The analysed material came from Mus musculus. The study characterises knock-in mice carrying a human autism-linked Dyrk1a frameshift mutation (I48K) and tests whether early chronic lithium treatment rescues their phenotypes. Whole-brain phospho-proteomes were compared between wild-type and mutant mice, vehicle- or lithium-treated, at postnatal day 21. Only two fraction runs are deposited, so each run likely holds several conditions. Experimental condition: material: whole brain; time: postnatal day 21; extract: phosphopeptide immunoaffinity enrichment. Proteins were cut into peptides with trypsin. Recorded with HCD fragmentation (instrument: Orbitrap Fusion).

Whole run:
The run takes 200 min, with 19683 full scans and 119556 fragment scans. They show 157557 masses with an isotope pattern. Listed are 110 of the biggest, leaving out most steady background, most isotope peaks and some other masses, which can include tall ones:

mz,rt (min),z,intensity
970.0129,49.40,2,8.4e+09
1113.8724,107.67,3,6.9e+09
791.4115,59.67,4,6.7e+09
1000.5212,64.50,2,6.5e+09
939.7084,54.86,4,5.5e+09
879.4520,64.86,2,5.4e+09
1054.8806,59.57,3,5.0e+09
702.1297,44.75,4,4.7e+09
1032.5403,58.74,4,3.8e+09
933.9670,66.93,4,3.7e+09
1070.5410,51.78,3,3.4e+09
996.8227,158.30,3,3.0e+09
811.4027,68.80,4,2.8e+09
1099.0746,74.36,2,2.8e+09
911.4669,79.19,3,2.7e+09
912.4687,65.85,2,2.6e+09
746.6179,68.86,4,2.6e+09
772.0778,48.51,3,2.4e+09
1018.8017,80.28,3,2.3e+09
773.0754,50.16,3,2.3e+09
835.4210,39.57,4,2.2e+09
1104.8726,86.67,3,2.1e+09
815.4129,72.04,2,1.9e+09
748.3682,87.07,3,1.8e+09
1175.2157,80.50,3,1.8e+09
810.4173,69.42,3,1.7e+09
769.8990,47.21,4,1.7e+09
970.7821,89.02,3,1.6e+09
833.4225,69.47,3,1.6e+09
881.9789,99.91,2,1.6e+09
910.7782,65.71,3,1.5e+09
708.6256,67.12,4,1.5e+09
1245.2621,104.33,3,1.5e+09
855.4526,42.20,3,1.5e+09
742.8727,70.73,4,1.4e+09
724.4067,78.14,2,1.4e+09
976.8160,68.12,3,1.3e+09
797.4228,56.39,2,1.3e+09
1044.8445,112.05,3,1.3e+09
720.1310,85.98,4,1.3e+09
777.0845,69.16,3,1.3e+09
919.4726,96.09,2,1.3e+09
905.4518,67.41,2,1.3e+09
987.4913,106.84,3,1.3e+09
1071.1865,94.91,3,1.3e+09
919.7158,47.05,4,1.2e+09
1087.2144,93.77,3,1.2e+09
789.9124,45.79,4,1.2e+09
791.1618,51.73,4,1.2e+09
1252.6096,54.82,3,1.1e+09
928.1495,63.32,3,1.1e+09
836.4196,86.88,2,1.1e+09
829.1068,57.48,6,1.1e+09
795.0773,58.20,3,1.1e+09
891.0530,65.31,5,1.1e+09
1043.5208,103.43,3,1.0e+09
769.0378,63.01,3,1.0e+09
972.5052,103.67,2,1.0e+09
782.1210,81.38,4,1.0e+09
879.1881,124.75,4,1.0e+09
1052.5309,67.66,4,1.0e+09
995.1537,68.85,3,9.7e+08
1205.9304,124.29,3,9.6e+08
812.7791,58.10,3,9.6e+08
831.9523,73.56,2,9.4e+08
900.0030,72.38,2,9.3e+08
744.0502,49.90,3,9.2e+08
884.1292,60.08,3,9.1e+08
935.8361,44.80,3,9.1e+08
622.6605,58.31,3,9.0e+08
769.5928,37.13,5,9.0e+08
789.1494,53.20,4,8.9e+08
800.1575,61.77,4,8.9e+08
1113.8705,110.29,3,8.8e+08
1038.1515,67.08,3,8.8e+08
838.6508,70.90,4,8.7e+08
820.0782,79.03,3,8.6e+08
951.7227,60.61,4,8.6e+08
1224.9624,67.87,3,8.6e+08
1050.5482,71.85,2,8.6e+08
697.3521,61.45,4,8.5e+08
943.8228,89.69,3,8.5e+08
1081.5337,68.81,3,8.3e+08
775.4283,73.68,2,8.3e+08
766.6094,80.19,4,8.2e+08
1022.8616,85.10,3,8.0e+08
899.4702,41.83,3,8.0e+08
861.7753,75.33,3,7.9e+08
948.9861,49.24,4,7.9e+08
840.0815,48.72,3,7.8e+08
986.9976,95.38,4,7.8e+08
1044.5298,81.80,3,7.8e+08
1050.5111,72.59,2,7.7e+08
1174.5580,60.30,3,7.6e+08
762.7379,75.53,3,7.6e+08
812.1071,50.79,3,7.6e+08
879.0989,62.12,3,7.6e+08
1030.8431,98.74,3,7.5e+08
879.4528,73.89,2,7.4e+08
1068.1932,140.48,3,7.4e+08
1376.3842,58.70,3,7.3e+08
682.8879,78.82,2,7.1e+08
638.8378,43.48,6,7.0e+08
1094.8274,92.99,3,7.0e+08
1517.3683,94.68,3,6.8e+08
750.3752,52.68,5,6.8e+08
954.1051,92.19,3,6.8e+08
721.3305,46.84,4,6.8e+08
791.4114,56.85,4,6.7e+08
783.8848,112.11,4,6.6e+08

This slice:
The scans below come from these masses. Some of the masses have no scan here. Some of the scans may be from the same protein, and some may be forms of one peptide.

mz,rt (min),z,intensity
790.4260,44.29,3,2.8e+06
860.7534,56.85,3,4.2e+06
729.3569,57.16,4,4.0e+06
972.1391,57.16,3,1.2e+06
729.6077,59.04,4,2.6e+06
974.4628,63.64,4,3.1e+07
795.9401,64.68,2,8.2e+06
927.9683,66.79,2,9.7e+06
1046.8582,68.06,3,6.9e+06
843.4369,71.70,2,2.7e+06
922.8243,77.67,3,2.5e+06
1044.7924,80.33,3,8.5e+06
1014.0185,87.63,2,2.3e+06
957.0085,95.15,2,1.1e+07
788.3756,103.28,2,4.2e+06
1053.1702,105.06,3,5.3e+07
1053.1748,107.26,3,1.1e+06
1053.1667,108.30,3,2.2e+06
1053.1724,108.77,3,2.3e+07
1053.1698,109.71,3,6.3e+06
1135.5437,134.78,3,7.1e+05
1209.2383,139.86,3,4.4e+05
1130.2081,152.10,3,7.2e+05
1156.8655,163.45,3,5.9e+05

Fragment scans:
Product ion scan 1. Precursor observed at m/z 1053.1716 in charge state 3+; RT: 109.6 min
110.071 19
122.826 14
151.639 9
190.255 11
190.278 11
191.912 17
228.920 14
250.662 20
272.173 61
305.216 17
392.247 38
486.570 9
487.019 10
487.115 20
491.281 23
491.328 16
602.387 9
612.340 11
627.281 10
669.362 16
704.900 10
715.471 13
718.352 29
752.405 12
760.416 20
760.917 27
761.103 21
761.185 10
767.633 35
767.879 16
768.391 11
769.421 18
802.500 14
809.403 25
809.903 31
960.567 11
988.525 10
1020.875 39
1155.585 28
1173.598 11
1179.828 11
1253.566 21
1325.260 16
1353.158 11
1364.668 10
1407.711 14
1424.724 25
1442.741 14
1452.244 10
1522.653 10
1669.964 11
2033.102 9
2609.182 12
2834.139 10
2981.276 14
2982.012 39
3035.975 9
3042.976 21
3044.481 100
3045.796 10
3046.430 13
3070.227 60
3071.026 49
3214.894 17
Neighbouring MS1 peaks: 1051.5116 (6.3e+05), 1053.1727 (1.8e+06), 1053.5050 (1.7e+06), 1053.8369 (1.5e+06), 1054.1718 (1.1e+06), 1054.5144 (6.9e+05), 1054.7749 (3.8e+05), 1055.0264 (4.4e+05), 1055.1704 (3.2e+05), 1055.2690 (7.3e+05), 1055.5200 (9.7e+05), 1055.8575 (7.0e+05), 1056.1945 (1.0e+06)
Rank 1: [+304.2071]-SPLLSASHS[+79.9663]GNVTPTAPPYLQESS[+79.9663]PR
Probability: 70%
Other candidates: [+304.2071]-SPLLSASHS[+79.9663]GNVTPTAPPYLQES[+79.9663]SPR - 10%; [+304.2071]-SPLLSAS[+79.9663]HSGNVTPTAPPYLQESS[+79.9663]PR - 5%
Source protein: Type 2 phosphatidylinositol 4,5-bisphosphate 4-phosphatase (Pip4p2, Q9CZX7)
Fragment matches for the first candidate: 272.173: y2; 1253.566: y10; 627.281: y10^2+; 392.247: b1; 602.387: b3; 715.471: b4; 802.500: b5; 960.567: b7; 718.352: b11^2+; 767.879: b12^2+; 1155.585: y10-98; 1424.724: y13-98; 612.340: b10-98^2+; 669.362: b11-98^2+; 769.421: b13-98^2+; 809.403: b13-18^2+; 809.903: b13-17^2+; 110.071: imm. H; 305.216: tag ion

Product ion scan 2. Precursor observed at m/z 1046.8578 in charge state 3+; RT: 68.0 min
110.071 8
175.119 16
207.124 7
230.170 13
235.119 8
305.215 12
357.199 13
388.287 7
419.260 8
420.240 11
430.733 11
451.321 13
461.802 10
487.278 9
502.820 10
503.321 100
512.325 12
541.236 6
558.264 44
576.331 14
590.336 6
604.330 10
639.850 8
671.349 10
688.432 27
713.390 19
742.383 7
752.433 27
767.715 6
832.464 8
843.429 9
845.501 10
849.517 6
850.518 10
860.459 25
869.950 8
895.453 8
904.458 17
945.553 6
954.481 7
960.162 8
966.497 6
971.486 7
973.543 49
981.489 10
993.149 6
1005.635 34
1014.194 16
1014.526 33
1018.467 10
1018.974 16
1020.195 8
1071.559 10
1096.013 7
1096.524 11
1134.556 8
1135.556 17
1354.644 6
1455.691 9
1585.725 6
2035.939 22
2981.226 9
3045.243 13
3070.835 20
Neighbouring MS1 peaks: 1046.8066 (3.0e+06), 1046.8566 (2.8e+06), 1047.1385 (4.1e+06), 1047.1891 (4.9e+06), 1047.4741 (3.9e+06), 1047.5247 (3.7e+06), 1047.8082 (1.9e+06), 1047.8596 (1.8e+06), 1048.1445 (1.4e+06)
Rank 1: [+304.2071]-NAK[+304.2071]T[+79.9663]PPQEETGYYQTALPGNDR
Probability: 99%
Source protein: Ubiquitin carboxyl-terminal hydrolase 25 (Usp25, P57080)
Fragment matches: 175.119: y1; 558.264: y5; 671.349: y6; 742.383: y7; 843.429: y8; 971.486: y9; 1134.556: y10; 1354.644: y12; 1455.691: y13; 2035.939: y18; 1018.467: y18^2+; 419.260: b1; 461.802: b3^2+; 713.390: b7^2+; 541.236: y5-17; 1005.635: b4-98; 503.321: b4-98^2+; 1014.194: precursor-98^3+; 305.215: tag ion; 1014.526: precursor-98^3+ iso1; 1018.974: y18^2+ iso1

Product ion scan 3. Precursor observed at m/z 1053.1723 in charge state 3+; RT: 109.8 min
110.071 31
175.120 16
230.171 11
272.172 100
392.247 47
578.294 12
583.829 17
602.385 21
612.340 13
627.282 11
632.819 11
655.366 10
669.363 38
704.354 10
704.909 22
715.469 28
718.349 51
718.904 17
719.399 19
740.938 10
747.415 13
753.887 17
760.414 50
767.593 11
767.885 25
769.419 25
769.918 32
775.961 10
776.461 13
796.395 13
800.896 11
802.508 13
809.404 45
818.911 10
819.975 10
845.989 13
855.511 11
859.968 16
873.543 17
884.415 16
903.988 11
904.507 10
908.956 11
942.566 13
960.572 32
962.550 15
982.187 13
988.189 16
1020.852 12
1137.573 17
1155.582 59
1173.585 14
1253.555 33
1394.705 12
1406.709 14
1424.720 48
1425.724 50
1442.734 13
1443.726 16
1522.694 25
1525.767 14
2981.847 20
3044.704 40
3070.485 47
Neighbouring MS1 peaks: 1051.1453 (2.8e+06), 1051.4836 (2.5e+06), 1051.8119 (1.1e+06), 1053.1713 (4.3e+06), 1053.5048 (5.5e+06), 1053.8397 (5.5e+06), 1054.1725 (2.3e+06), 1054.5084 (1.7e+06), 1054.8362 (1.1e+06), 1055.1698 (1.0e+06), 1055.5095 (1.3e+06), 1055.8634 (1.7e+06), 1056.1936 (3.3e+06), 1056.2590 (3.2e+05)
Rank 1: [+304.2071]-SPLLSASHS[+79.9663]GNVTPTAPPYLQESS[+79.9663]PR
Probability: 75%
Other candidates: [+304.2071]-SPLLSASHS[+79.9663]GNVTPTAPPYLQES[+79.9663]SPR - 20%; [+304.2071]-SPLLSAS[+79.9663]HSGNVTPTAPPYLQESS[+79.9663]PR - 5%
Source protein: Type 2 phosphatidylinositol 4,5-bisphosphate 4-phosphatase (Pip4p2, Q9CZX7)
Fragment matches for the first candidate: 175.120: y1; 272.172: y2; 1253.555: y10; 627.282: y10^2+; 1522.694: y13; 392.247: b1; 602.385: b3; 715.469: b4; 802.508: b5; 873.543: b6; 960.572: b7; 632.819: b9^2+; 718.349: b11^2+; 767.885: b12^2+; 1155.582: y10-98; 578.294: y10-98^2+; 1424.720: y13-98; 1525.767: y14-98; 942.566: b7-18; 583.829: b9-98^2+; 612.340: b10-98^2+; 669.363: b11-98^2+; 718.904: b12-98^2+; 769.419: b13-98^2+; 809.404: b13-18^2+; 903.988: b16-98^2+; 110.071: imm. H; 719.399: b12-98^2+ iso1; 769.918: b13-98^2+ iso1; 1425.724: y13-98 iso1

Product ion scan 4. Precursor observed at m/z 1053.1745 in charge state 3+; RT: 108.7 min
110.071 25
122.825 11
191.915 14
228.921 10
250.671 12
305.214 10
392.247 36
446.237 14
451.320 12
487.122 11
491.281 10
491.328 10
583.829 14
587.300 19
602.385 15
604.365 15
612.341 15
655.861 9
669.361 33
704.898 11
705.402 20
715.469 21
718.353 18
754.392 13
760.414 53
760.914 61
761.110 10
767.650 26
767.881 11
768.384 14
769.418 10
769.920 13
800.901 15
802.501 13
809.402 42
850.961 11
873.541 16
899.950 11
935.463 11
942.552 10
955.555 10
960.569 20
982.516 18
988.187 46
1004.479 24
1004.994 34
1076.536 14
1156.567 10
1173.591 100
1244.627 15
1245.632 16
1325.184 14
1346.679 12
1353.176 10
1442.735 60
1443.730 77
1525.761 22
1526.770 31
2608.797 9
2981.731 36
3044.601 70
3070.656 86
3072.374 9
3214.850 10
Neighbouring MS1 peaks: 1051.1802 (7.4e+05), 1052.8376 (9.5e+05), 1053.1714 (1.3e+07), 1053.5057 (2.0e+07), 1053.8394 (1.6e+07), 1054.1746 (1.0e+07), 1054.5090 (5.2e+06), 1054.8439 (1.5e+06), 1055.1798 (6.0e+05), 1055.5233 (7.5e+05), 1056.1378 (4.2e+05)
Rank 1: [+304.2071]-SPLLSASHS[+79.9663]GNVT[+79.9663]PTAPPYLQESSPR
Probability: 95%
Source protein: Type 2 phosphatidylinositol 4,5-bisphosphate 4-phosphatase (Pip4p2, Q9CZX7)
Fragment matches: 446.237: y4; 1076.536: y9; 1173.591: y10; 587.300: y10^2+; 1244.627: y11; 1442.735: y13; 392.247: b1; 602.385: b3; 715.469: b4; 802.501: b5; 873.541: b6; 960.569: b7; 718.353: b11^2+; 767.881: b12^2+; 1156.567: y10-17; 1525.761: y14-98; 942.552: b7-18; 583.829: b9-98^2+; 612.341: b10-98^2+; 669.361: b11-98^2+; 809.402: b13-98^2+; 110.071: imm. H; 305.214: tag ion; 768.384: b12^2+ iso1; 1245.632: y11 iso1; 1443.730: y13 iso1; 1526.770: y14-98 iso1

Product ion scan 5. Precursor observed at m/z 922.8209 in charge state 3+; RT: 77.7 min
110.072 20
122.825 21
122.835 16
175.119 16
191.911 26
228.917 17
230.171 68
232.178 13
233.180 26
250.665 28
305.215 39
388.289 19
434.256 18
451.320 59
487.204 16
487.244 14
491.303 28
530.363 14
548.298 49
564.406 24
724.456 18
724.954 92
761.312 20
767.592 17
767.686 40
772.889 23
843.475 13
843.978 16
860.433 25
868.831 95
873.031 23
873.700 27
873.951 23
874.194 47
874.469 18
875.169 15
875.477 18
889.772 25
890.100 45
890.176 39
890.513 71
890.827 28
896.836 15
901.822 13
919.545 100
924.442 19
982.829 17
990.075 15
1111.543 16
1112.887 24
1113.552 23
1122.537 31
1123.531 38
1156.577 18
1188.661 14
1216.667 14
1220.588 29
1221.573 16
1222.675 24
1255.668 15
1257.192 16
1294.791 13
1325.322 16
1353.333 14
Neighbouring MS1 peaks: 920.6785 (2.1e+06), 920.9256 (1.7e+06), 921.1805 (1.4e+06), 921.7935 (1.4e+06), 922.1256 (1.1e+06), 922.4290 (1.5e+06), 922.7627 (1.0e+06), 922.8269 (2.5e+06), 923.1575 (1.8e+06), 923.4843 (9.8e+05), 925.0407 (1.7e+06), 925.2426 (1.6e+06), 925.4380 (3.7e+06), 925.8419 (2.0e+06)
Rank 1: [+304.2071]-M[+15.9949]EVEDGLGS[+79.9663]PK[+304.2071]PEEIK[+304.2071]
Probability: 90%
Source protein: Mediator of RNA polymerase II transcription subunit 13-like (Med13l, Q6JPI3)
Fragment matches: 451.320: y1; 564.406: y2; 919.545: y5; 724.954: y7^2+; 873.031: y11-98^2+; 860.433: b5-64; 1220.588: b9-98; 875.477: b11-98^2+; 305.215: tag ion

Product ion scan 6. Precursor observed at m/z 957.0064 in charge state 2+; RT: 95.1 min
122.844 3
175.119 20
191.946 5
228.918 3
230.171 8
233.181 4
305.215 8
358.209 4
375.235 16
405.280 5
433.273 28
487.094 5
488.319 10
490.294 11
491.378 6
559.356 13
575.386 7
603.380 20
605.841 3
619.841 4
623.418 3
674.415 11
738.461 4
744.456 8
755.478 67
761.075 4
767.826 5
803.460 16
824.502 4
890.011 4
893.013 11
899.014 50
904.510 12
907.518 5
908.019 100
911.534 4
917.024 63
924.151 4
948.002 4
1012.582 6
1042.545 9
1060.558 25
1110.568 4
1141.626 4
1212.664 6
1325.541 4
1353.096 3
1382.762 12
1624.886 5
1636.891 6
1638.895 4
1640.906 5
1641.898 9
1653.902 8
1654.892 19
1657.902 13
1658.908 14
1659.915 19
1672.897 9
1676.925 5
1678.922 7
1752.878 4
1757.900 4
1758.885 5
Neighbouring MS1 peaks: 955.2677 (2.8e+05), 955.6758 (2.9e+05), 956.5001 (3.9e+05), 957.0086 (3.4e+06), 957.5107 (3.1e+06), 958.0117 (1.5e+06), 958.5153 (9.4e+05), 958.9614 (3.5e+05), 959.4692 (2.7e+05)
Rank 1: [+304.2071]-QGLAETSS[+79.9663]PVAISLR
Probability: 95%
Source protein: Pericentriolar material 1 protein (Pcm1, Q9R0L6)
Fragment matches: 175.119: y1; 375.235: y3; 488.319: y4; 559.356: y5; 755.478: y7; 433.273: b1; 490.294: b2; 603.380: b3; 674.415: b4; 803.460: b5; 904.510: b6; 358.209: y3-17; 824.502: y8-98; 911.534: y9-98; 1012.582: y10-98; 1141.626: y11-98; 1212.664: y12-98; 1382.762: y14-98; 1060.558: b8-98; 1640.906: b14-98; 405.280: a1; 575.386: a3; 908.019: precursor-98^2+; 948.002: precursor-18^2+; 305.215: tag ion; 1641.898: b14-98 iso1

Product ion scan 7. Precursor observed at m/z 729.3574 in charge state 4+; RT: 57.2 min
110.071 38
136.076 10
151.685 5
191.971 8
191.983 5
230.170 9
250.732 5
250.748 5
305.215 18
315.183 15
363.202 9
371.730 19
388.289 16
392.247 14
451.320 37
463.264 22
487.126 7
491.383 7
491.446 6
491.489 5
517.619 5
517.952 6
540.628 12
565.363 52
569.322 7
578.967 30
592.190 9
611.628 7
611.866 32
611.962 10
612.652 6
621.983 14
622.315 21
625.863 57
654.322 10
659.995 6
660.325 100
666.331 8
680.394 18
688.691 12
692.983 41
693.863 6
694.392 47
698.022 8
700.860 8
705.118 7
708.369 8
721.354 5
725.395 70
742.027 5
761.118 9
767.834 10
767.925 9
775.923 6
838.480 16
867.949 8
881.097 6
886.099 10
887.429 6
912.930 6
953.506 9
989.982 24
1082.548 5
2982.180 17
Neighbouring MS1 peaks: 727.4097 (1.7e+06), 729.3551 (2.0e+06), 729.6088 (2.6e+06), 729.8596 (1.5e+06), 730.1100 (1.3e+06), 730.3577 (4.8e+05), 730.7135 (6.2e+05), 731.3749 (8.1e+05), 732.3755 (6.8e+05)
Rank 1: [+304.2071]-SPPRPSPGGLHYS[+79.9663]DEDIC[+57.0215]NK[+304.2071]
Probability: 99%
Source protein: Protein sidekick-1 (Sdk1, Q3UH53)
Fragment matches: 451.320: y1; 565.363: y2; 725.395: y3; 363.202: y3^2+; 838.480: y4; 953.506: y5; 1082.548: y6; 392.247: b1; 371.730: b4^2+; 569.322: b9^2+; 625.863: b10^2+; 694.392: b11^2+; 463.264: b11^3+; 775.923: b12^2+; 517.619: b12^3+; 611.628: b14^3+; 692.983: b16^3+; 708.369: y3-17; 867.949: b14-98^2+; 989.982: b16-98^2+; 110.071: imm. H; 136.076: imm. Y; 305.215: tag ion; 517.952: b12^3+ iso1; 611.962: b14^3+ iso1

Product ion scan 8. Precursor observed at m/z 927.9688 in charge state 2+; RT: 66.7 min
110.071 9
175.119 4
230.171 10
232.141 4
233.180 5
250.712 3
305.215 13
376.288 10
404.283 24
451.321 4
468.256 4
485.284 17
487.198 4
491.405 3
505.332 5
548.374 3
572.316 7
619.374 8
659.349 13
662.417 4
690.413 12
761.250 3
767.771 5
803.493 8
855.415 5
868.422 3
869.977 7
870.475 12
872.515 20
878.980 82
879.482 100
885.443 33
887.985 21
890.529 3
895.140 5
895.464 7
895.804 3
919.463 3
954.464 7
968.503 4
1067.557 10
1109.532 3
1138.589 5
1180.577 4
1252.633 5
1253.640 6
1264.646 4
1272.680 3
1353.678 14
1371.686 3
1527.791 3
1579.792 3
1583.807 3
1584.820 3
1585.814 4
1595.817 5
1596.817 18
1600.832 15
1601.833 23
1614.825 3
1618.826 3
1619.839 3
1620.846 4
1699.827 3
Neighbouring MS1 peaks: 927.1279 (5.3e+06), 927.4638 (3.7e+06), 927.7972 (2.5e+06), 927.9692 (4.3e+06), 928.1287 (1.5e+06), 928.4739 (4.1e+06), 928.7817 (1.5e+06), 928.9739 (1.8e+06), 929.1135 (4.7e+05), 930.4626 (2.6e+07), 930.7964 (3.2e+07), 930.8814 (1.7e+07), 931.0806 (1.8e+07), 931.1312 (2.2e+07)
Rank 1: [+304.2071]-VTNAIS[+79.9663]PESSPGVGR
Probability: 99%
Source protein: Pericentriolar material 1 protein (Pcm1, Q9R0L6)
Fragment matches: 175.119: y1; 232.141: y2; 485.284: y5; 572.316: y6; 659.349: y7; 885.443: y9; 404.283: b1; 505.332: b2; 619.374: b3; 690.413: b4; 803.493: b5; 1067.557: b7; 468.256: y5-17; 868.422: y9-17; 954.464: y10-98; 1138.589: y12-98; 1252.633: y13-98; 1353.678: y14-98; 872.515: b6-98; 1272.680: b10-98; 376.288: a1; 662.417: a4; 878.980: precursor-98^2+; 919.463: precursor-17^2+; 305.215: tag ion; 879.482: precursor-98^2+ iso1; 1253.640: y13-98 iso1

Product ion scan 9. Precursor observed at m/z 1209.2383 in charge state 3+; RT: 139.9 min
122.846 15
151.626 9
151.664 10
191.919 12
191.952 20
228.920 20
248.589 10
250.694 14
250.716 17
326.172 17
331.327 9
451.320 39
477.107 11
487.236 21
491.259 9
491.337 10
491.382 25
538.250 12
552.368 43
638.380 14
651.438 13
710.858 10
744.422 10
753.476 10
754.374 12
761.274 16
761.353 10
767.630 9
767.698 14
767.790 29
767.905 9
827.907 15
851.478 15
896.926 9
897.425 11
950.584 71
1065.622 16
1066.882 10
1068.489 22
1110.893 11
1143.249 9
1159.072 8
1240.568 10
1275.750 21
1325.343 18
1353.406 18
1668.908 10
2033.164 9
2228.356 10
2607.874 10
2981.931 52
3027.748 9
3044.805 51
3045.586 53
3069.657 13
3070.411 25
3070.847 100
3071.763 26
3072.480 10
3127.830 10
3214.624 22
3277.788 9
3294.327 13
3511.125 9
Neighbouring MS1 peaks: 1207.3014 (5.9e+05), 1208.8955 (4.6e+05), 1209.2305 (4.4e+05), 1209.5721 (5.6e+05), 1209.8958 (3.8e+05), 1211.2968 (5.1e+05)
Rank 1: [+304.2071]-RQFDEES[+79.9663]LESFSS[+79.9663]MPDPIDPTTVTK[+304.2071] selected as M+1
Probability: 50%
Other candidates: [+304.2071]-RQFDEES[+79.9663]LESFS[+79.9663]SMPDPIDPTTVTK[+304.2071] selected as M+1 - 35%
Source protein: Pericentriolar material 1 protein (Pcm1, Q9R0L6), if the peptide is right
Fragment matches for the first candidate: 451.320: y1; 552.368: y2; 651.438: y3; 950.584: y6; 1065.622: y7; 1275.750: y9; 638.380: y9^2+; 744.422: y11^2+; 851.478: b4; 710.858: b9-98^2+; 754.374: b10-98^2+; 827.907: b11-98^2+; 326.172: int(DPI); 538.250: int(PDPID)

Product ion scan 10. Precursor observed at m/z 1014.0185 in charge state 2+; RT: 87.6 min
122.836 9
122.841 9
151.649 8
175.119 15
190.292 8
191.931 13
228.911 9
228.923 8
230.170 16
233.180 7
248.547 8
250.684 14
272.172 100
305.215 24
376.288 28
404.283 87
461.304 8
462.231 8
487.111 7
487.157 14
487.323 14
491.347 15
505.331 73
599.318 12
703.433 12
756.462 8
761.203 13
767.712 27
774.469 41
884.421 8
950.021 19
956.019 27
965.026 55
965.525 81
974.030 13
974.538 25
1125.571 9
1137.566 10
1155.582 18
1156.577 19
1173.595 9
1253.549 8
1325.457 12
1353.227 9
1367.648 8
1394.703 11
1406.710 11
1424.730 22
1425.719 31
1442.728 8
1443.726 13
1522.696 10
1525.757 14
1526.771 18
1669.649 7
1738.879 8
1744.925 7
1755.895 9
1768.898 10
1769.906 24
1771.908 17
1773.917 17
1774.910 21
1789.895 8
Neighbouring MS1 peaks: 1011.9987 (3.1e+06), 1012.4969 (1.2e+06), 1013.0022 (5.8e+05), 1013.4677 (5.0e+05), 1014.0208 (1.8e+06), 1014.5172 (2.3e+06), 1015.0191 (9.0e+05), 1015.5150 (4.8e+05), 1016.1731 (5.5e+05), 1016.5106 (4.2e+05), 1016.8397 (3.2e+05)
Rank 1: [+304.2071]-VTPTAPPYLQESS[+79.9663]PR
Probability: 65%
Other candidates: [+304.2071]-VTPTAPPYLQES[+79.9663]SPR - 5%
Source protein: Type 2 phosphatidylinositol 4,5-bisphosphate 4-phosphatase (Pip4p2, Q9CZX7), if the peptide is right
Fragment matches for the first candidate: 175.119: y1; 272.172: y2; 1253.549: y10; 1522.696: y13; 404.283: b1; 505.331: b2; 703.433: b4; 774.469: b5; 1155.582: y10-98; 1424.730: y13-98; 1525.757: y14-98; 487.323: b2-18; 756.462: b5-18; 376.288: a1; 965.026: precursor-98^2+; 599.318: int(PPYLQ); 305.215: tag ion; 965.525: precursor-98^2+ iso1; 1156.577: y10-98 iso1; 1526.771: y14-98 iso1

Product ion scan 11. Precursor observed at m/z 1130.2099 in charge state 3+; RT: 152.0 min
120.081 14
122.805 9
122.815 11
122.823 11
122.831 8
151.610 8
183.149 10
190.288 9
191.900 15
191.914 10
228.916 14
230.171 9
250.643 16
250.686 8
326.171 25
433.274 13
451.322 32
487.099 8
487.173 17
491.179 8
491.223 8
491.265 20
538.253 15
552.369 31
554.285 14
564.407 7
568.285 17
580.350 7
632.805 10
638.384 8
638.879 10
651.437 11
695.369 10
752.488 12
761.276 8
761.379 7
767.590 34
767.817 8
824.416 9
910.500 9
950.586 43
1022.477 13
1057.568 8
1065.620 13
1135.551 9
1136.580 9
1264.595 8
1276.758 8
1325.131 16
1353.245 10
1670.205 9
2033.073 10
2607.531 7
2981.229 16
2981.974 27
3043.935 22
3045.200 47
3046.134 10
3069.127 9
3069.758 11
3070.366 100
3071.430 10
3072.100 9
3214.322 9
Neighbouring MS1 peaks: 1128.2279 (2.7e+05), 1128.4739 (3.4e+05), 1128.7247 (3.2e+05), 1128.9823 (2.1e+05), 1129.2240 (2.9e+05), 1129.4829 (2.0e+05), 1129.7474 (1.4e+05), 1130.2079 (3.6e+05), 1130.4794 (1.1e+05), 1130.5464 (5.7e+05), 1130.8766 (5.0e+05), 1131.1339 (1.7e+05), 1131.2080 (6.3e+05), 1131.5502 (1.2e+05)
Rank 1: [+304.2071]-QFDEES[+79.9663]LESFSSMPDPIDPTTVTK[+304.2071]
Probability: 99%
Source protein: Pericentriolar material 1 protein (Pcm1, Q9R0L6)
Fragment matches: 451.322: y1; 552.369: y2; 651.437: y3; 752.488: y4; 950.586: y6; 1065.620: y7; 638.384: y9^2+; 433.274: b1; 580.350: b2; 695.369: b3; 824.416: b4; 1022.477: b6-98; 1135.551: b7-98; 1264.595: b8-98; 326.171: int(DPI); 538.253: int(PDPID); 120.081: imm. F

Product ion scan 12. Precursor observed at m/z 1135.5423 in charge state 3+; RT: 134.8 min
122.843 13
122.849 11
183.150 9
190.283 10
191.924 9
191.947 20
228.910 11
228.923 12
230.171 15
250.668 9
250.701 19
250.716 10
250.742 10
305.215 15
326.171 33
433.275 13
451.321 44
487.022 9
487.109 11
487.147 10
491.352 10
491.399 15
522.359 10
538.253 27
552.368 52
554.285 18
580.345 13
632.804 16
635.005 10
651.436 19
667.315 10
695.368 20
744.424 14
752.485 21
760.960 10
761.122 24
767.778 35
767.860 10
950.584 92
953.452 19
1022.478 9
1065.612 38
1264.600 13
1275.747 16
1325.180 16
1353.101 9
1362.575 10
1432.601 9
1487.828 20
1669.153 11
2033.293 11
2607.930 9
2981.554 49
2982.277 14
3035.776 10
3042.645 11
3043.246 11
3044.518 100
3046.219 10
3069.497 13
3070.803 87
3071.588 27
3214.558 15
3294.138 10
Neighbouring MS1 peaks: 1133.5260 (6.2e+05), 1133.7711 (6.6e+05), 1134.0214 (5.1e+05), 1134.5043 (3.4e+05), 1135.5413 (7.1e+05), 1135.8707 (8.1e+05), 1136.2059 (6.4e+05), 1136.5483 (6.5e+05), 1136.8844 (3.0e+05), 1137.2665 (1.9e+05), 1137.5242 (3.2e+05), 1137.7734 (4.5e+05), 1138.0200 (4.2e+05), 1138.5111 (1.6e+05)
Relative to scan 11, the neutral mass is about 16.00 Da heavier. Shared peaks include scan 11's b2, b3, y1, y2, y3, y4, y6 and y7.
Rank 1: [+304.2071]-QFDEES[+79.9663]LESFSSM[+15.9949]PDPIDPTTVTK[+304.2071]
Probability: 99%
Source protein: Pericentriolar material 1 protein (Pcm1, Q9R0L6)
Fragment matches: 451.321: y1; 552.368: y2; 651.436: y3; 752.485: y4; 950.584: y6; 1065.612: y7; 1275.747: y9; 1487.828: y11; 744.424: y11^2+; 433.275: b1; 580.345: b2; 695.368: b3; 953.452: b5; 1362.575: b8; 1022.478: b6-98; 1264.600: b8-98; 326.171: int(DPI); 538.253: int(PDPID); 305.215: tag ion

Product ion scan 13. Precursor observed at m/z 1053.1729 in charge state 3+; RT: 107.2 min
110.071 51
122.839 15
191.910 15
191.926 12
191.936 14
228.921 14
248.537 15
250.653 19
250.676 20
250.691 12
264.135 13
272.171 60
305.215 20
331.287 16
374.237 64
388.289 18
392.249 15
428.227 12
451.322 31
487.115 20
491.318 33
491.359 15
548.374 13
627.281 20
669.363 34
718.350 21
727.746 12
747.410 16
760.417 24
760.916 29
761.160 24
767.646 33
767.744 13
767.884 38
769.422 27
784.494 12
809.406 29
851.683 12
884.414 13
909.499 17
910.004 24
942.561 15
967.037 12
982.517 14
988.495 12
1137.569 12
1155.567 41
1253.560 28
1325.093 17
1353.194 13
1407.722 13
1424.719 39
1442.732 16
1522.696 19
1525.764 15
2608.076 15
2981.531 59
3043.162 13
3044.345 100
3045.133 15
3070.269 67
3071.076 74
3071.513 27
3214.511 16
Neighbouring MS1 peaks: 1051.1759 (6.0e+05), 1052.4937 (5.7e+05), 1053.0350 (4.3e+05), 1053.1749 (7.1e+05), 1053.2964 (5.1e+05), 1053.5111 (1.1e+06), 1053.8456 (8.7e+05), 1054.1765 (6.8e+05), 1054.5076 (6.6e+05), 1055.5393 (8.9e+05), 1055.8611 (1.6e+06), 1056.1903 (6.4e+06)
Rank 1: [+304.2071]-SPLLS[+79.9663]ASHSGNVTPTAPPYLQESS[+79.9663]PR
Probability: 50%
Other candidates: [+304.2071]-SPLLSAS[+79.9663]HSGNVTPTAPPYLQESS[+79.9663]PR - 15%; [+304.2071]-SPLLS[+79.9663]ASHSGNVTPTAPPYLQES[+79.9663]SPR - 10%; [+304.2071]-S[+79.9663]PLLSASHSGNVTPTAPPYLQESS[+79.9663]PR - 5%
Source protein: Type 2 phosphatidylinositol 4,5-bisphosphate 4-phosphatase (Pip4p2, Q9CZX7)
Fragment matches for the first candidate: 272.171: y2; 1253.560: y10; 627.281: y10^2+; 1522.696: y13; 392.249: b1; 718.350: b11^2+; 767.884: b12^2+; 428.227: y4-98; 1424.719: y13-98; 1525.764: y14-98; 784.494: b5-98; 942.561: b7-98; 669.363: b11-98^2+; 769.422: b13-98^2+; 809.406: b13-18^2+; 110.071: imm. H; 305.215: tag ion

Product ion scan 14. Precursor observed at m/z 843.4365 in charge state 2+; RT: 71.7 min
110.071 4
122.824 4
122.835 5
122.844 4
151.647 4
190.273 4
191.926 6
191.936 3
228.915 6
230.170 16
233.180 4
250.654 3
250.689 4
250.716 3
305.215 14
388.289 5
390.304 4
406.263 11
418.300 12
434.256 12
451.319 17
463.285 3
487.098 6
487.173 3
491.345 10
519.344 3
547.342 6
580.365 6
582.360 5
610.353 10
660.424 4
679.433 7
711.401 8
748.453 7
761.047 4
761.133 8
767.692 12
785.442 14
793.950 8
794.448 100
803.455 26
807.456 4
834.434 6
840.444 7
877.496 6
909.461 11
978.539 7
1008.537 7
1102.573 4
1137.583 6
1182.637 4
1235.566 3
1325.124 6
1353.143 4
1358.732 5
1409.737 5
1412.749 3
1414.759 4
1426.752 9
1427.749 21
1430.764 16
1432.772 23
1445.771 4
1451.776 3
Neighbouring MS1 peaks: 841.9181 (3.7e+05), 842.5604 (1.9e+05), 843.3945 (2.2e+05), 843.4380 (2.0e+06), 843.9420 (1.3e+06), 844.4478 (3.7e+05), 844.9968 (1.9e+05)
Rank 1: [+304.2071]-TGFTES[+79.9663]VEK[+304.2071]
Probability: 99%
Source protein: Pericentriolar material 1 protein (Pcm1, Q9R0L6)
Fragment matches: 451.319: y1; 580.365: y2; 679.433: y3; 406.263: b1; 463.285: b2; 610.353: b3; 711.401: b4; 840.444: b5; 1235.566: b8; 748.453: y4-98; 877.496: y5-98; 978.539: y6-98; 1182.637: y8-98; 909.461: b6-98; 1008.537: b7-98; 1137.583: b8-98; 582.360: a3; 794.448: precursor-98^2+; 834.434: precursor-18^2+; 305.215: tag ion

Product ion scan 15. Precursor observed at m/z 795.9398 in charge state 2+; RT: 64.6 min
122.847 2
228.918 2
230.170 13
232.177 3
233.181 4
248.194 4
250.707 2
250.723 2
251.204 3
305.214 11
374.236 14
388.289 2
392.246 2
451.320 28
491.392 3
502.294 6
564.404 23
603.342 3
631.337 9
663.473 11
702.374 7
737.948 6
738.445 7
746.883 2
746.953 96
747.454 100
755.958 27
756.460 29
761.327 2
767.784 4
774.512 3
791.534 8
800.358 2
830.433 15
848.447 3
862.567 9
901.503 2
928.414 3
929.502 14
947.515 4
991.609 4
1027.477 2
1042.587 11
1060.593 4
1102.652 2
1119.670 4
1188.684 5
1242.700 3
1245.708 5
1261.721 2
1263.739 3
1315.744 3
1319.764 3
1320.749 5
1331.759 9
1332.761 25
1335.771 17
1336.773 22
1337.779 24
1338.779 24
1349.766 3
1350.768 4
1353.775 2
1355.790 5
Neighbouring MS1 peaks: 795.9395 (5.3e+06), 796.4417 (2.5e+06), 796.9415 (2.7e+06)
Rank 1: [+304.2071]-S[+79.9663]QEAQVLK[+304.2071]
Probability: 99%
Source protein: Stathmin-2 (Stmn2, P55821)
Fragment matches: 451.320: y1; 564.404: y2; 663.473: y3; 791.534: y4; 862.567: y5; 991.609: y6; 1119.670: y7; 800.358: b4; 928.414: b5; 1027.477: b6; 774.512: y4-17; 1102.652: y7-17; 502.294: b2-98; 631.337: b3-98; 702.374: b4-98; 830.433: b5-98; 929.502: b6-98; 1042.587: b7-98; 746.953: precursor-98^2+; 305.214: tag ion; 747.454: precursor-98^2+ iso1

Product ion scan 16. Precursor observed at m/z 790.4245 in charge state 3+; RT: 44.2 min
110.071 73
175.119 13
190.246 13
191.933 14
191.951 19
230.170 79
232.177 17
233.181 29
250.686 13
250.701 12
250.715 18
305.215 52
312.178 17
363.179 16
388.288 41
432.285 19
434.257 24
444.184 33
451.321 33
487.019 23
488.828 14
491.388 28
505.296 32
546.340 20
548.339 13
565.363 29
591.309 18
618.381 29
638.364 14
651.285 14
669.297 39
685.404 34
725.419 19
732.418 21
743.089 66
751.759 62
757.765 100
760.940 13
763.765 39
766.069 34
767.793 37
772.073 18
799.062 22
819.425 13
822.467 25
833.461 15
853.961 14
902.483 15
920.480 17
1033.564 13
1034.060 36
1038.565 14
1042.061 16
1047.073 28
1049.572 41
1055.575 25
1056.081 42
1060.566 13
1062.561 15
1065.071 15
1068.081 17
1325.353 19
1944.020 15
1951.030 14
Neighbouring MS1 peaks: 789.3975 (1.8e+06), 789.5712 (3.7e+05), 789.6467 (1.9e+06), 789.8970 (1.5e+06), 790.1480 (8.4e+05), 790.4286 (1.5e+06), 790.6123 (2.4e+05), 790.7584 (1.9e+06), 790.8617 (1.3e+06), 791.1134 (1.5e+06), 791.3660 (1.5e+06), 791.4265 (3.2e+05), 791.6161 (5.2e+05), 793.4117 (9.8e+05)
Rank 1: [+304.2071]-EAINTS[+79.9663]K[+304.2071]DQENK[+304.2071]
Probability: 95%
Other candidates: [+304.2071]-EAINT[+79.9663]SK[+304.2071]DQENK[+304.2071] - 5%
Source protein: Synaptosomal-associated protein 29 (Snap29, Q9ERB0)
Fragment matches for the first candidate: 451.321: y1; 565.363: y2; 822.467: y4; 685.404: y6^2+; 819.425: y8^2+; 434.257: b1; 505.296: b2; 618.381: b3; 732.418: b4; 833.461: b5; 548.339: y2-17; 902.483: b6-98; 725.419: b8-98^2+; 853.961: b10-98^2+; 757.765: precursor-98^3+; 305.215: tag ion

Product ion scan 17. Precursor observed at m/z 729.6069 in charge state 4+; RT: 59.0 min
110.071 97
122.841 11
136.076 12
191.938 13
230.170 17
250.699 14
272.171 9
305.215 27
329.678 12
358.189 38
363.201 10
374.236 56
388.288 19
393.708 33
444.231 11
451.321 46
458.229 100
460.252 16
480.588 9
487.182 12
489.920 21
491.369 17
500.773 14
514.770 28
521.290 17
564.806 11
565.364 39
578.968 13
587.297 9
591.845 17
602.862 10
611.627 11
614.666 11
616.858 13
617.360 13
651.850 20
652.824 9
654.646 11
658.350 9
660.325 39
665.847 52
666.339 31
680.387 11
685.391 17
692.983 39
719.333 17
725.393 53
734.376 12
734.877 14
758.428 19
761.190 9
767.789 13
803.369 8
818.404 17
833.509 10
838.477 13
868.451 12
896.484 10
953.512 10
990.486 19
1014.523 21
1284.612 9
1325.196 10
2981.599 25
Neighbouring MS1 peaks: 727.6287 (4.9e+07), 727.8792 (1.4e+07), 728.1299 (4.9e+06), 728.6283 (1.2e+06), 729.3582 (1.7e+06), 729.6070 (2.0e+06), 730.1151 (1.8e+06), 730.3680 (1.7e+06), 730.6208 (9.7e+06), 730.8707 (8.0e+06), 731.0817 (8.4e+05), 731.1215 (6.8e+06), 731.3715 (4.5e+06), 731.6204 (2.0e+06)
Rank 1: [+304.2071]-S[+79.9663]PPRPSPGGLHYSDEDIC[+57.0215]NK[+304.2071] selected as M+1
Probability: 85%
Source protein: Protein sidekick-1 (Sdk1, Q3UH53)
Fragment matches: 451.321: y1; 565.364: y2; 725.393: y3; 363.201: y3^2+; 838.477: y4; 953.512: y5; 1284.612: y8; 587.297: y18^4+; 665.847: b10^2+; 734.376: b11^2+; 489.920: b11^3+; 611.627: b14^3+; 654.646: b15^3+; 692.983: b16^3+; 616.858: b10-98^2+; 685.391: b11-98^2+; 110.071: imm. H; 136.076: imm. Y; 305.215: tag ion; 617.360: b10-98^2+ iso1; 734.877: b11^2+ iso1

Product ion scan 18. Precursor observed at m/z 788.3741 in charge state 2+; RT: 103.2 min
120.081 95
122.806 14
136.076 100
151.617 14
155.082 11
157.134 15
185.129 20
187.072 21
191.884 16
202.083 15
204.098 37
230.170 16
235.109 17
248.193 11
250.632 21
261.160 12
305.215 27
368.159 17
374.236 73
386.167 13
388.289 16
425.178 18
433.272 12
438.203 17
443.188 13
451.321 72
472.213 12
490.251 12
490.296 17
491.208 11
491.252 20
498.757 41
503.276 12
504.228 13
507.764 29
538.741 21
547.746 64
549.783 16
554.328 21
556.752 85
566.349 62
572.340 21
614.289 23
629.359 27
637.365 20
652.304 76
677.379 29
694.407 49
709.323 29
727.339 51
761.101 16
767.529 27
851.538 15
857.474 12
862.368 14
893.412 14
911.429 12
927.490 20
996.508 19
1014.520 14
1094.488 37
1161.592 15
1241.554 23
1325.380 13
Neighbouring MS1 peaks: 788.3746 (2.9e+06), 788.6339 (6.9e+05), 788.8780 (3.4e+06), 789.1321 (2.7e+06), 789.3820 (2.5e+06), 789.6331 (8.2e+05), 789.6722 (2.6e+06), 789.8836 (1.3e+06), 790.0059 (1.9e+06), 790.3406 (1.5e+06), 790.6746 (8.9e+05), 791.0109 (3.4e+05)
Rank 1: [+304.2071]-S[+79.9663]PTGPSNSFLAN
Probability: 99%
Source protein: Splicing factor 45 (Rbm17, Q8JZX4)
Fragment matches: 204.098: y2; 472.213: b1; 727.339: b4; 911.429: b6; 187.072: y2-17; 572.340: b3-98; 652.304: b3-18; 629.359: b4-98; 709.323: b4-18; 893.412: b6-18; 927.490: b7-98; 1014.520: b8-98; 1094.488: b8-18; 1161.592: b9-98; 1241.554: b9-18; 386.167: int(PSNS); 120.081: imm. F; 305.215: tag ion

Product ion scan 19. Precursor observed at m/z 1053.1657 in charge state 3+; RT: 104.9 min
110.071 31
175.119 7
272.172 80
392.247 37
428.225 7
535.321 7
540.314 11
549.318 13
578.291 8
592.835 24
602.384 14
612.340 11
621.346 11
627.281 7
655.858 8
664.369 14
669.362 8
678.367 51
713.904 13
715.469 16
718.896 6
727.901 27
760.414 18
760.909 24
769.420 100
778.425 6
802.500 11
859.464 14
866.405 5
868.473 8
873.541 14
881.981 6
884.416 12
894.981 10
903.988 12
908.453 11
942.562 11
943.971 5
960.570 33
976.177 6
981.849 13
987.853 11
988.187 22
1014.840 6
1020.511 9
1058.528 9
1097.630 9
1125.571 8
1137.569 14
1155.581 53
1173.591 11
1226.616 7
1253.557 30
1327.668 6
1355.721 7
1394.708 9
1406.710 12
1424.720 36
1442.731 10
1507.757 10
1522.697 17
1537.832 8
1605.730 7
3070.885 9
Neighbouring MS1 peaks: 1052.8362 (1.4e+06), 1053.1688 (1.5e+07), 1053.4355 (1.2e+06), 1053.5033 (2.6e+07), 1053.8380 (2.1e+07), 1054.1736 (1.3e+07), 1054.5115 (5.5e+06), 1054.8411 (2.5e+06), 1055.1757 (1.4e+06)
Same precursor as scan 4, but 4 min earlier. A modification may sit on another residue here, which would move the fragments between the two sites. Recurring here: that scan's b1, b3, b4, b5, b6 and b7.
Rank 1: [+304.2071]-SPLLSASHSGNVT[+79.9663]PTAPPYLQESS[+79.9663]PR
Probability: 85%
Other candidates: [+304.2071]-SPLLSASHSGNVT[+79.9663]PTAPPYLQES[+79.9663]SPR - 15%
Source protein: Type 2 phosphatidylinositol 4,5-bisphosphate 4-phosphatase (Pip4p2, Q9CZX7)
Fragment matches for the first candidate: 175.119: y1; 272.172: y2; 1253.557: y10; 627.281: y10^2+; 1522.697: y13; 392.247: b1; 602.384: b3; 715.469: b4; 802.500: b5; 873.541: b6; 960.570: b7; 1097.630: b8; 549.318: b8^2+; 592.835: b9^2+; 621.346: b10^2+; 1355.721: b11; 678.367: b11^2+; 727.901: b12^2+; 428.225: y4-98; 1058.528: y9-98; 1155.581: y10-98; 578.291: y10-98^2+; 1226.616: y11-98; 1327.668: y12-98; 1424.720: y13-98; 1605.730: y14-98; 942.562: b7-18; 540.314: b8-18^2+; 612.340: b10-18^2+; 669.362: b11-18^2+; 718.896: b12-18^2+; 1537.832: b13-98; 769.420: b13-98^2+; 868.473: b15-98^2+; 908.453: b15-18^2+; 903.988: b16-98^2+; 943.971: b16-18^2+; 1020.511: precursor-98^3+; 110.071: imm. H

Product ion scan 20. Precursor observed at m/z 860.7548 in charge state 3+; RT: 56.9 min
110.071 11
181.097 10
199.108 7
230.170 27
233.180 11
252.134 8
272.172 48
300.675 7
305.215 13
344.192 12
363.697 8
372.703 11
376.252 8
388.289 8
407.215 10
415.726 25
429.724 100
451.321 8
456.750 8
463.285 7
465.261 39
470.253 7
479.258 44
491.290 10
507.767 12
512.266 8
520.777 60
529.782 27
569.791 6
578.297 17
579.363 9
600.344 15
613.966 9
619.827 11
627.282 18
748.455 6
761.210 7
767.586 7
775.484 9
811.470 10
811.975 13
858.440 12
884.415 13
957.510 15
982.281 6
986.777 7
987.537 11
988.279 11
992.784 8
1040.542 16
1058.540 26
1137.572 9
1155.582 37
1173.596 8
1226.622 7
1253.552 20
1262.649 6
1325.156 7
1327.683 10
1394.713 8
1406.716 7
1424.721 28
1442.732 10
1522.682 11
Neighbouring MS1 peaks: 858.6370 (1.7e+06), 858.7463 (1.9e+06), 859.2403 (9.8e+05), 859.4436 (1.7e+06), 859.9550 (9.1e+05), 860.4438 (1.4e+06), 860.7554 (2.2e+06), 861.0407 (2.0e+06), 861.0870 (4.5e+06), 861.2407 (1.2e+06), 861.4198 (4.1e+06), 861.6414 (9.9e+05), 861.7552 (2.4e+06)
Against scan 19, the neutral mass is about 577.23 Da lighter. The peaks in common include that scan's y2, y10, y10^2+ and y13.
Rank 1: [+304.2071]-ASHSGNVTPTAPPYLQESS[+79.9663]PR
Probability: 90%
Other candidates: [+304.2071]-ASHSGNVTPTAPPYLQES[+79.9663]SPR - 10%
Source protein: Type 2 phosphatidylinositol 4,5-bisphosphate 4-phosphatase (Pip4p2, Q9CZX7)
Fragment matches for the first candidate: 272.172: y2; 1253.552: y10; 627.282: y10^2+; 1522.682: y13; 376.252: b1; 463.285: b2; 600.344: b3; 300.675: b3^2+; 344.192: b4^2+; 372.703: b5^2+; 858.440: b6; 429.724: b6^2+; 957.510: b7; 479.258: b7^2+; 529.782: b8^2+; 1327.683: b11; 1155.582: y10-98; 1226.622: y11-98; 363.697: b5-18^2+; 470.253: b7-18^2+; 1040.542: b8-18; 520.777: b8-18^2+; 569.791: b9-17^2+; 619.827: b10-18^2+; 181.097: int(TP-18); 199.108: int(TP); 110.071: imm. H; 305.215: tag ion

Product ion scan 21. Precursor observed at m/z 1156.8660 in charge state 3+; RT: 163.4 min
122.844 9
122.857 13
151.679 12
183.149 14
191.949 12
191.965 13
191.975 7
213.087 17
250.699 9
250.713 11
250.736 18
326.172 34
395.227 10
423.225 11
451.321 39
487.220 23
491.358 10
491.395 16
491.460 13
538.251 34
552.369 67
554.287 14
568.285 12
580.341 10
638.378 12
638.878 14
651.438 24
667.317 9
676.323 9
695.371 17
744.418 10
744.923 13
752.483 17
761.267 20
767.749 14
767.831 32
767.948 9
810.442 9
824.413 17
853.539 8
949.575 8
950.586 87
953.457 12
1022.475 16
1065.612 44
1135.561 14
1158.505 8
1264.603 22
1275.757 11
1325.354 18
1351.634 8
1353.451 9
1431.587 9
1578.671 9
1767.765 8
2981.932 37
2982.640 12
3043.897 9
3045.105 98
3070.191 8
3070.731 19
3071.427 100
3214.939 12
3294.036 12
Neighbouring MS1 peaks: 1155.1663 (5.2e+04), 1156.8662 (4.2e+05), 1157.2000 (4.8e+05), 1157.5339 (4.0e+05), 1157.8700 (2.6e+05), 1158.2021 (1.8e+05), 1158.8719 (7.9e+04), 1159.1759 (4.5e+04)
Against scan 11, this peptide measures about 79.97 Da heavier. The peaks in common include that scan's b4, y1, y2, y3, y4, y6, y7 and y9^2+.
Rank 1: [+304.2071]-QFDEES[+79.9663]LESFSS[+79.9663]MPDPIDPTTVTK[+304.2071]
Probability: 55%
Other candidates: [+304.2071]-QFDEES[+79.9663]LESFS[+79.9663]SMPDPIDPTTVTK[+304.2071] - 40%
Source protein: Pericentriolar material 1 protein (Pcm1, Q9R0L6)
Fragment matches for the first candidate: 451.321: y1; 552.369: y2; 651.438: y3; 752.483: y4; 853.539: y5; 950.586: y6; 1065.612: y7; 1275.757: y9; 638.378: y9^2+; 744.418: y11^2+; 580.341: b2; 695.371: b3; 824.413: b4; 953.457: b5; 1022.475: b6-98; 1135.561: b7-98; 1264.603: b8-98; 1351.634: b9-98; 1578.671: b10-18; 326.172: int(DPI); 423.225: int(PDPI); 538.251: int(PDPID); 638.878: y9^2+ iso1; 744.923: y11^2+ iso1

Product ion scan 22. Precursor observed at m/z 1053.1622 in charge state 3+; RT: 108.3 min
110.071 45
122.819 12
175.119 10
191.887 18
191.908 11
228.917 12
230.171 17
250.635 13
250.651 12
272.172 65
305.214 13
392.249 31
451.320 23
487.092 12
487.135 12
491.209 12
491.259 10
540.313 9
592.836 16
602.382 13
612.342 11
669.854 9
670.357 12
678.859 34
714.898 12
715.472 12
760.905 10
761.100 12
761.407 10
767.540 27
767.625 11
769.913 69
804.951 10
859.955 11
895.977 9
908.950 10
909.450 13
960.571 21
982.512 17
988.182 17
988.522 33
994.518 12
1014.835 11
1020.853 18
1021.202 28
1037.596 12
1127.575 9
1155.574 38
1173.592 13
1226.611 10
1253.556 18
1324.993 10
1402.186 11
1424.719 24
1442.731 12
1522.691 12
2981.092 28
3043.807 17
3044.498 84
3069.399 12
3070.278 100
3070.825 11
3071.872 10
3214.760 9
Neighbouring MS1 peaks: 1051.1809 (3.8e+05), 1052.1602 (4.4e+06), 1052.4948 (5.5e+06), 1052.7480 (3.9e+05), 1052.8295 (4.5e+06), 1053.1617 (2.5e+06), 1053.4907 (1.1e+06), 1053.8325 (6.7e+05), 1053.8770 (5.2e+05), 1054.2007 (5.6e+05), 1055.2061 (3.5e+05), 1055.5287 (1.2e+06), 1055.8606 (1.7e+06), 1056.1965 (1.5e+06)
Rank 1: [+304.2071]-SPLLSASHSGNVT[+79.9663]PTAPPYLQESS[+79.9663]PR
Probability: 25%
Other candidates: [+304.2071]-SPLLSASHS[+79.9663]GNVTPTAPPYLQESS[+79.9663]PR - 20%; [+304.2071]-SPLLS[+79.9663]ASHSGNVTPTAPPYLQESS[+79.9663]PR - 15%; [+304.2071]-SPLLSAS[+79.9663]HSGNVTPTAPPYLQESS[+79.9663]PR - 10%
Source protein: Type 2 phosphatidylinositol 4,5-bisphosphate 4-phosphatase (Pip4p2, Q9CZX7), if the peptide is right
Fragment matches for the first candidate: 175.119: y1; 272.172: y2; 1253.556: y10; 1522.691: y13; 392.249: b1; 602.382: b3; 715.472: b4; 960.571: b7; 592.836: b9^2+; 1155.574: y10-98; 1226.611: y11-98; 1424.719: y13-98; 540.313: b8-18^2+; 612.342: b10-18^2+; 669.854: b11-17^2+; 908.950: b15-17^2+; 110.071: imm. H; 305.214: tag ion; 670.357: b11-17^2+ iso1; 909.450: b15-17^2+ iso1

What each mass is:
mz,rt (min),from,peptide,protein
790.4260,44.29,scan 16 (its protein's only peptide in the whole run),[+304.2071]-EAINTS[+79.9663]K[+304.2071]DQENK[+304.2071] (site uncertain),Snap29 (rests on one peptide)
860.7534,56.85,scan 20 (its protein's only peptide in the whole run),[+304.2071]-ASHSGNVTPTAPPYLQESS[+79.9663]PR (site uncertain),Pip4p2 (rests on one peptide)
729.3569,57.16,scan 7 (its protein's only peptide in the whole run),[+304.2071]-SPPRPSPGGLHYS[+79.9663]DEDIC[+57.0215]NK[+304.2071],Sdk1 (rests on one peptide)
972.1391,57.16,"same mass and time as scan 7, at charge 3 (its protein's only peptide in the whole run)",[+304.2071]-SPPRPSPGGLHYS[+79.9663]DEDIC[+57.0215]NK[+304.2071],Sdk1 (rests on one peptide)
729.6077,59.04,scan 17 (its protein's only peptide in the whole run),[+304.2071]-S[+79.9663]PPRPSPGGLHYSDEDIC[+57.0215]NK[+304.2071] selected as M+1,Sdk1 (rests on one peptide)
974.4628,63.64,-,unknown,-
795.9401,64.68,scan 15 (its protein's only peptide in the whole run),[+304.2071]-S[+79.9663]QEAQVLK[+304.2071],Stmn2 (rests on one peptide)
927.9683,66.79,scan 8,[+304.2071]-VTNAIS[+79.9663]PESSPGVGR,Pcm1
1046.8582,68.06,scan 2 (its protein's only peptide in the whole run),[+304.2071]-NAK[+304.2071]T[+79.9663]PPQEETGYYQTALPGNDR,Usp25 (rests on one peptide)
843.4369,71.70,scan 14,[+304.2071]-TGFTES[+79.9663]VEK[+304.2071],Pcm1
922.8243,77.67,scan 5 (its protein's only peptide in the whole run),[+304.2071]-M[+15.9949]EVEDGLGS[+79.9663]PK[+304.2071]PEEIK[+304.2071],Med13l (rests on one peptide)
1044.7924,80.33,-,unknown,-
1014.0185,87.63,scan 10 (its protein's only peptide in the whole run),[+304.2071]-VTPTAPPYLQESS[+79.9663]PR (uncertain),"Pip4p2, if the peptide is right (rests on one peptide)"
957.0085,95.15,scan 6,[+304.2071]-QGLAETSS[+79.9663]PVAISLR,Pcm1
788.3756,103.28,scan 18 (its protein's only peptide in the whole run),[+304.2071]-S[+79.9663]PTGPSNSFLAN,Rbm17 (rests on one peptide)
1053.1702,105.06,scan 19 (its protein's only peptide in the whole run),[+304.2071]-SPLLSASHSGNVT[+79.9663]PTAPPYLQESS[+79.9663]PR (site uncertain),Pip4p2 (rests on one peptide)
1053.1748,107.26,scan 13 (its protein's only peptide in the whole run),[+304.2071]-SPLLS[+79.9663]ASHSGNVTPTAPPYLQESS[+79.9663]PR (site uncertain),Pip4p2 (rests on one peptide)
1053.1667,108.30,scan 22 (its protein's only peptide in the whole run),[+304.2071]-SPLLSASHSGNVT[+79.9663]PTAPPYLQESS[+79.9663]PR (only a guess),"Pip4p2, if the peptide is right (rests on one peptide)"
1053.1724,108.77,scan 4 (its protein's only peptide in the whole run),[+304.2071]-SPLLSASHS[+79.9663]GNVT[+79.9663]PTAPPYLQESSPR,Pip4p2 (rests on one peptide)
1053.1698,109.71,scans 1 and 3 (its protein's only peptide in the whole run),[+304.2071]-SPLLSASHS[+79.9663]GNVTPTAPPYLQESS[+79.9663]PR (site uncertain),Pip4p2 (rests on one peptide)
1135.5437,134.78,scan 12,[+304.2071]-QFDEES[+79.9663]LESFSSM[+15.9949]PDPIDPTTVTK[+304.2071],Pcm1
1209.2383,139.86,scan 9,[+304.2071]-RQFDEES[+79.9663]LESFSS[+79.9663]MPDPIDPTTVTK[+304.2071] selected as M+1 (only a guess),"Pcm1, if the peptide is right"
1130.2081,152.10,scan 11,[+304.2071]-QFDEES[+79.9663]LESFSSMPDPIDPTTVTK[+304.2071],Pcm1
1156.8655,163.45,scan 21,[+304.2071]-QFDEES[+79.9663]LESFSS[+79.9663]MPDPIDPTTVTK[+304.2071] (site uncertain),Pcm1

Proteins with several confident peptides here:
- Scans 1, 3, 4, 13, 19 and 20: 2 peptides of Type 2 phosphatidylinositol 4,5-bisphosphate 4-phosphatase (Pip4p2, Q9CZX7). These scans cover residues 10-35 of its 257 residues. Scans 10 and 22 may belong here too.
- Scans 6, 8, 11, 12, 14 and 21: 4 peptides of Pericentriolar material 1 protein (Pcm1, Q9R0L6). These scans cover residues 60-74, 852-866, 1223-1231 and 1249-1272 of its 2025 residues. Scan 9 may belong here too.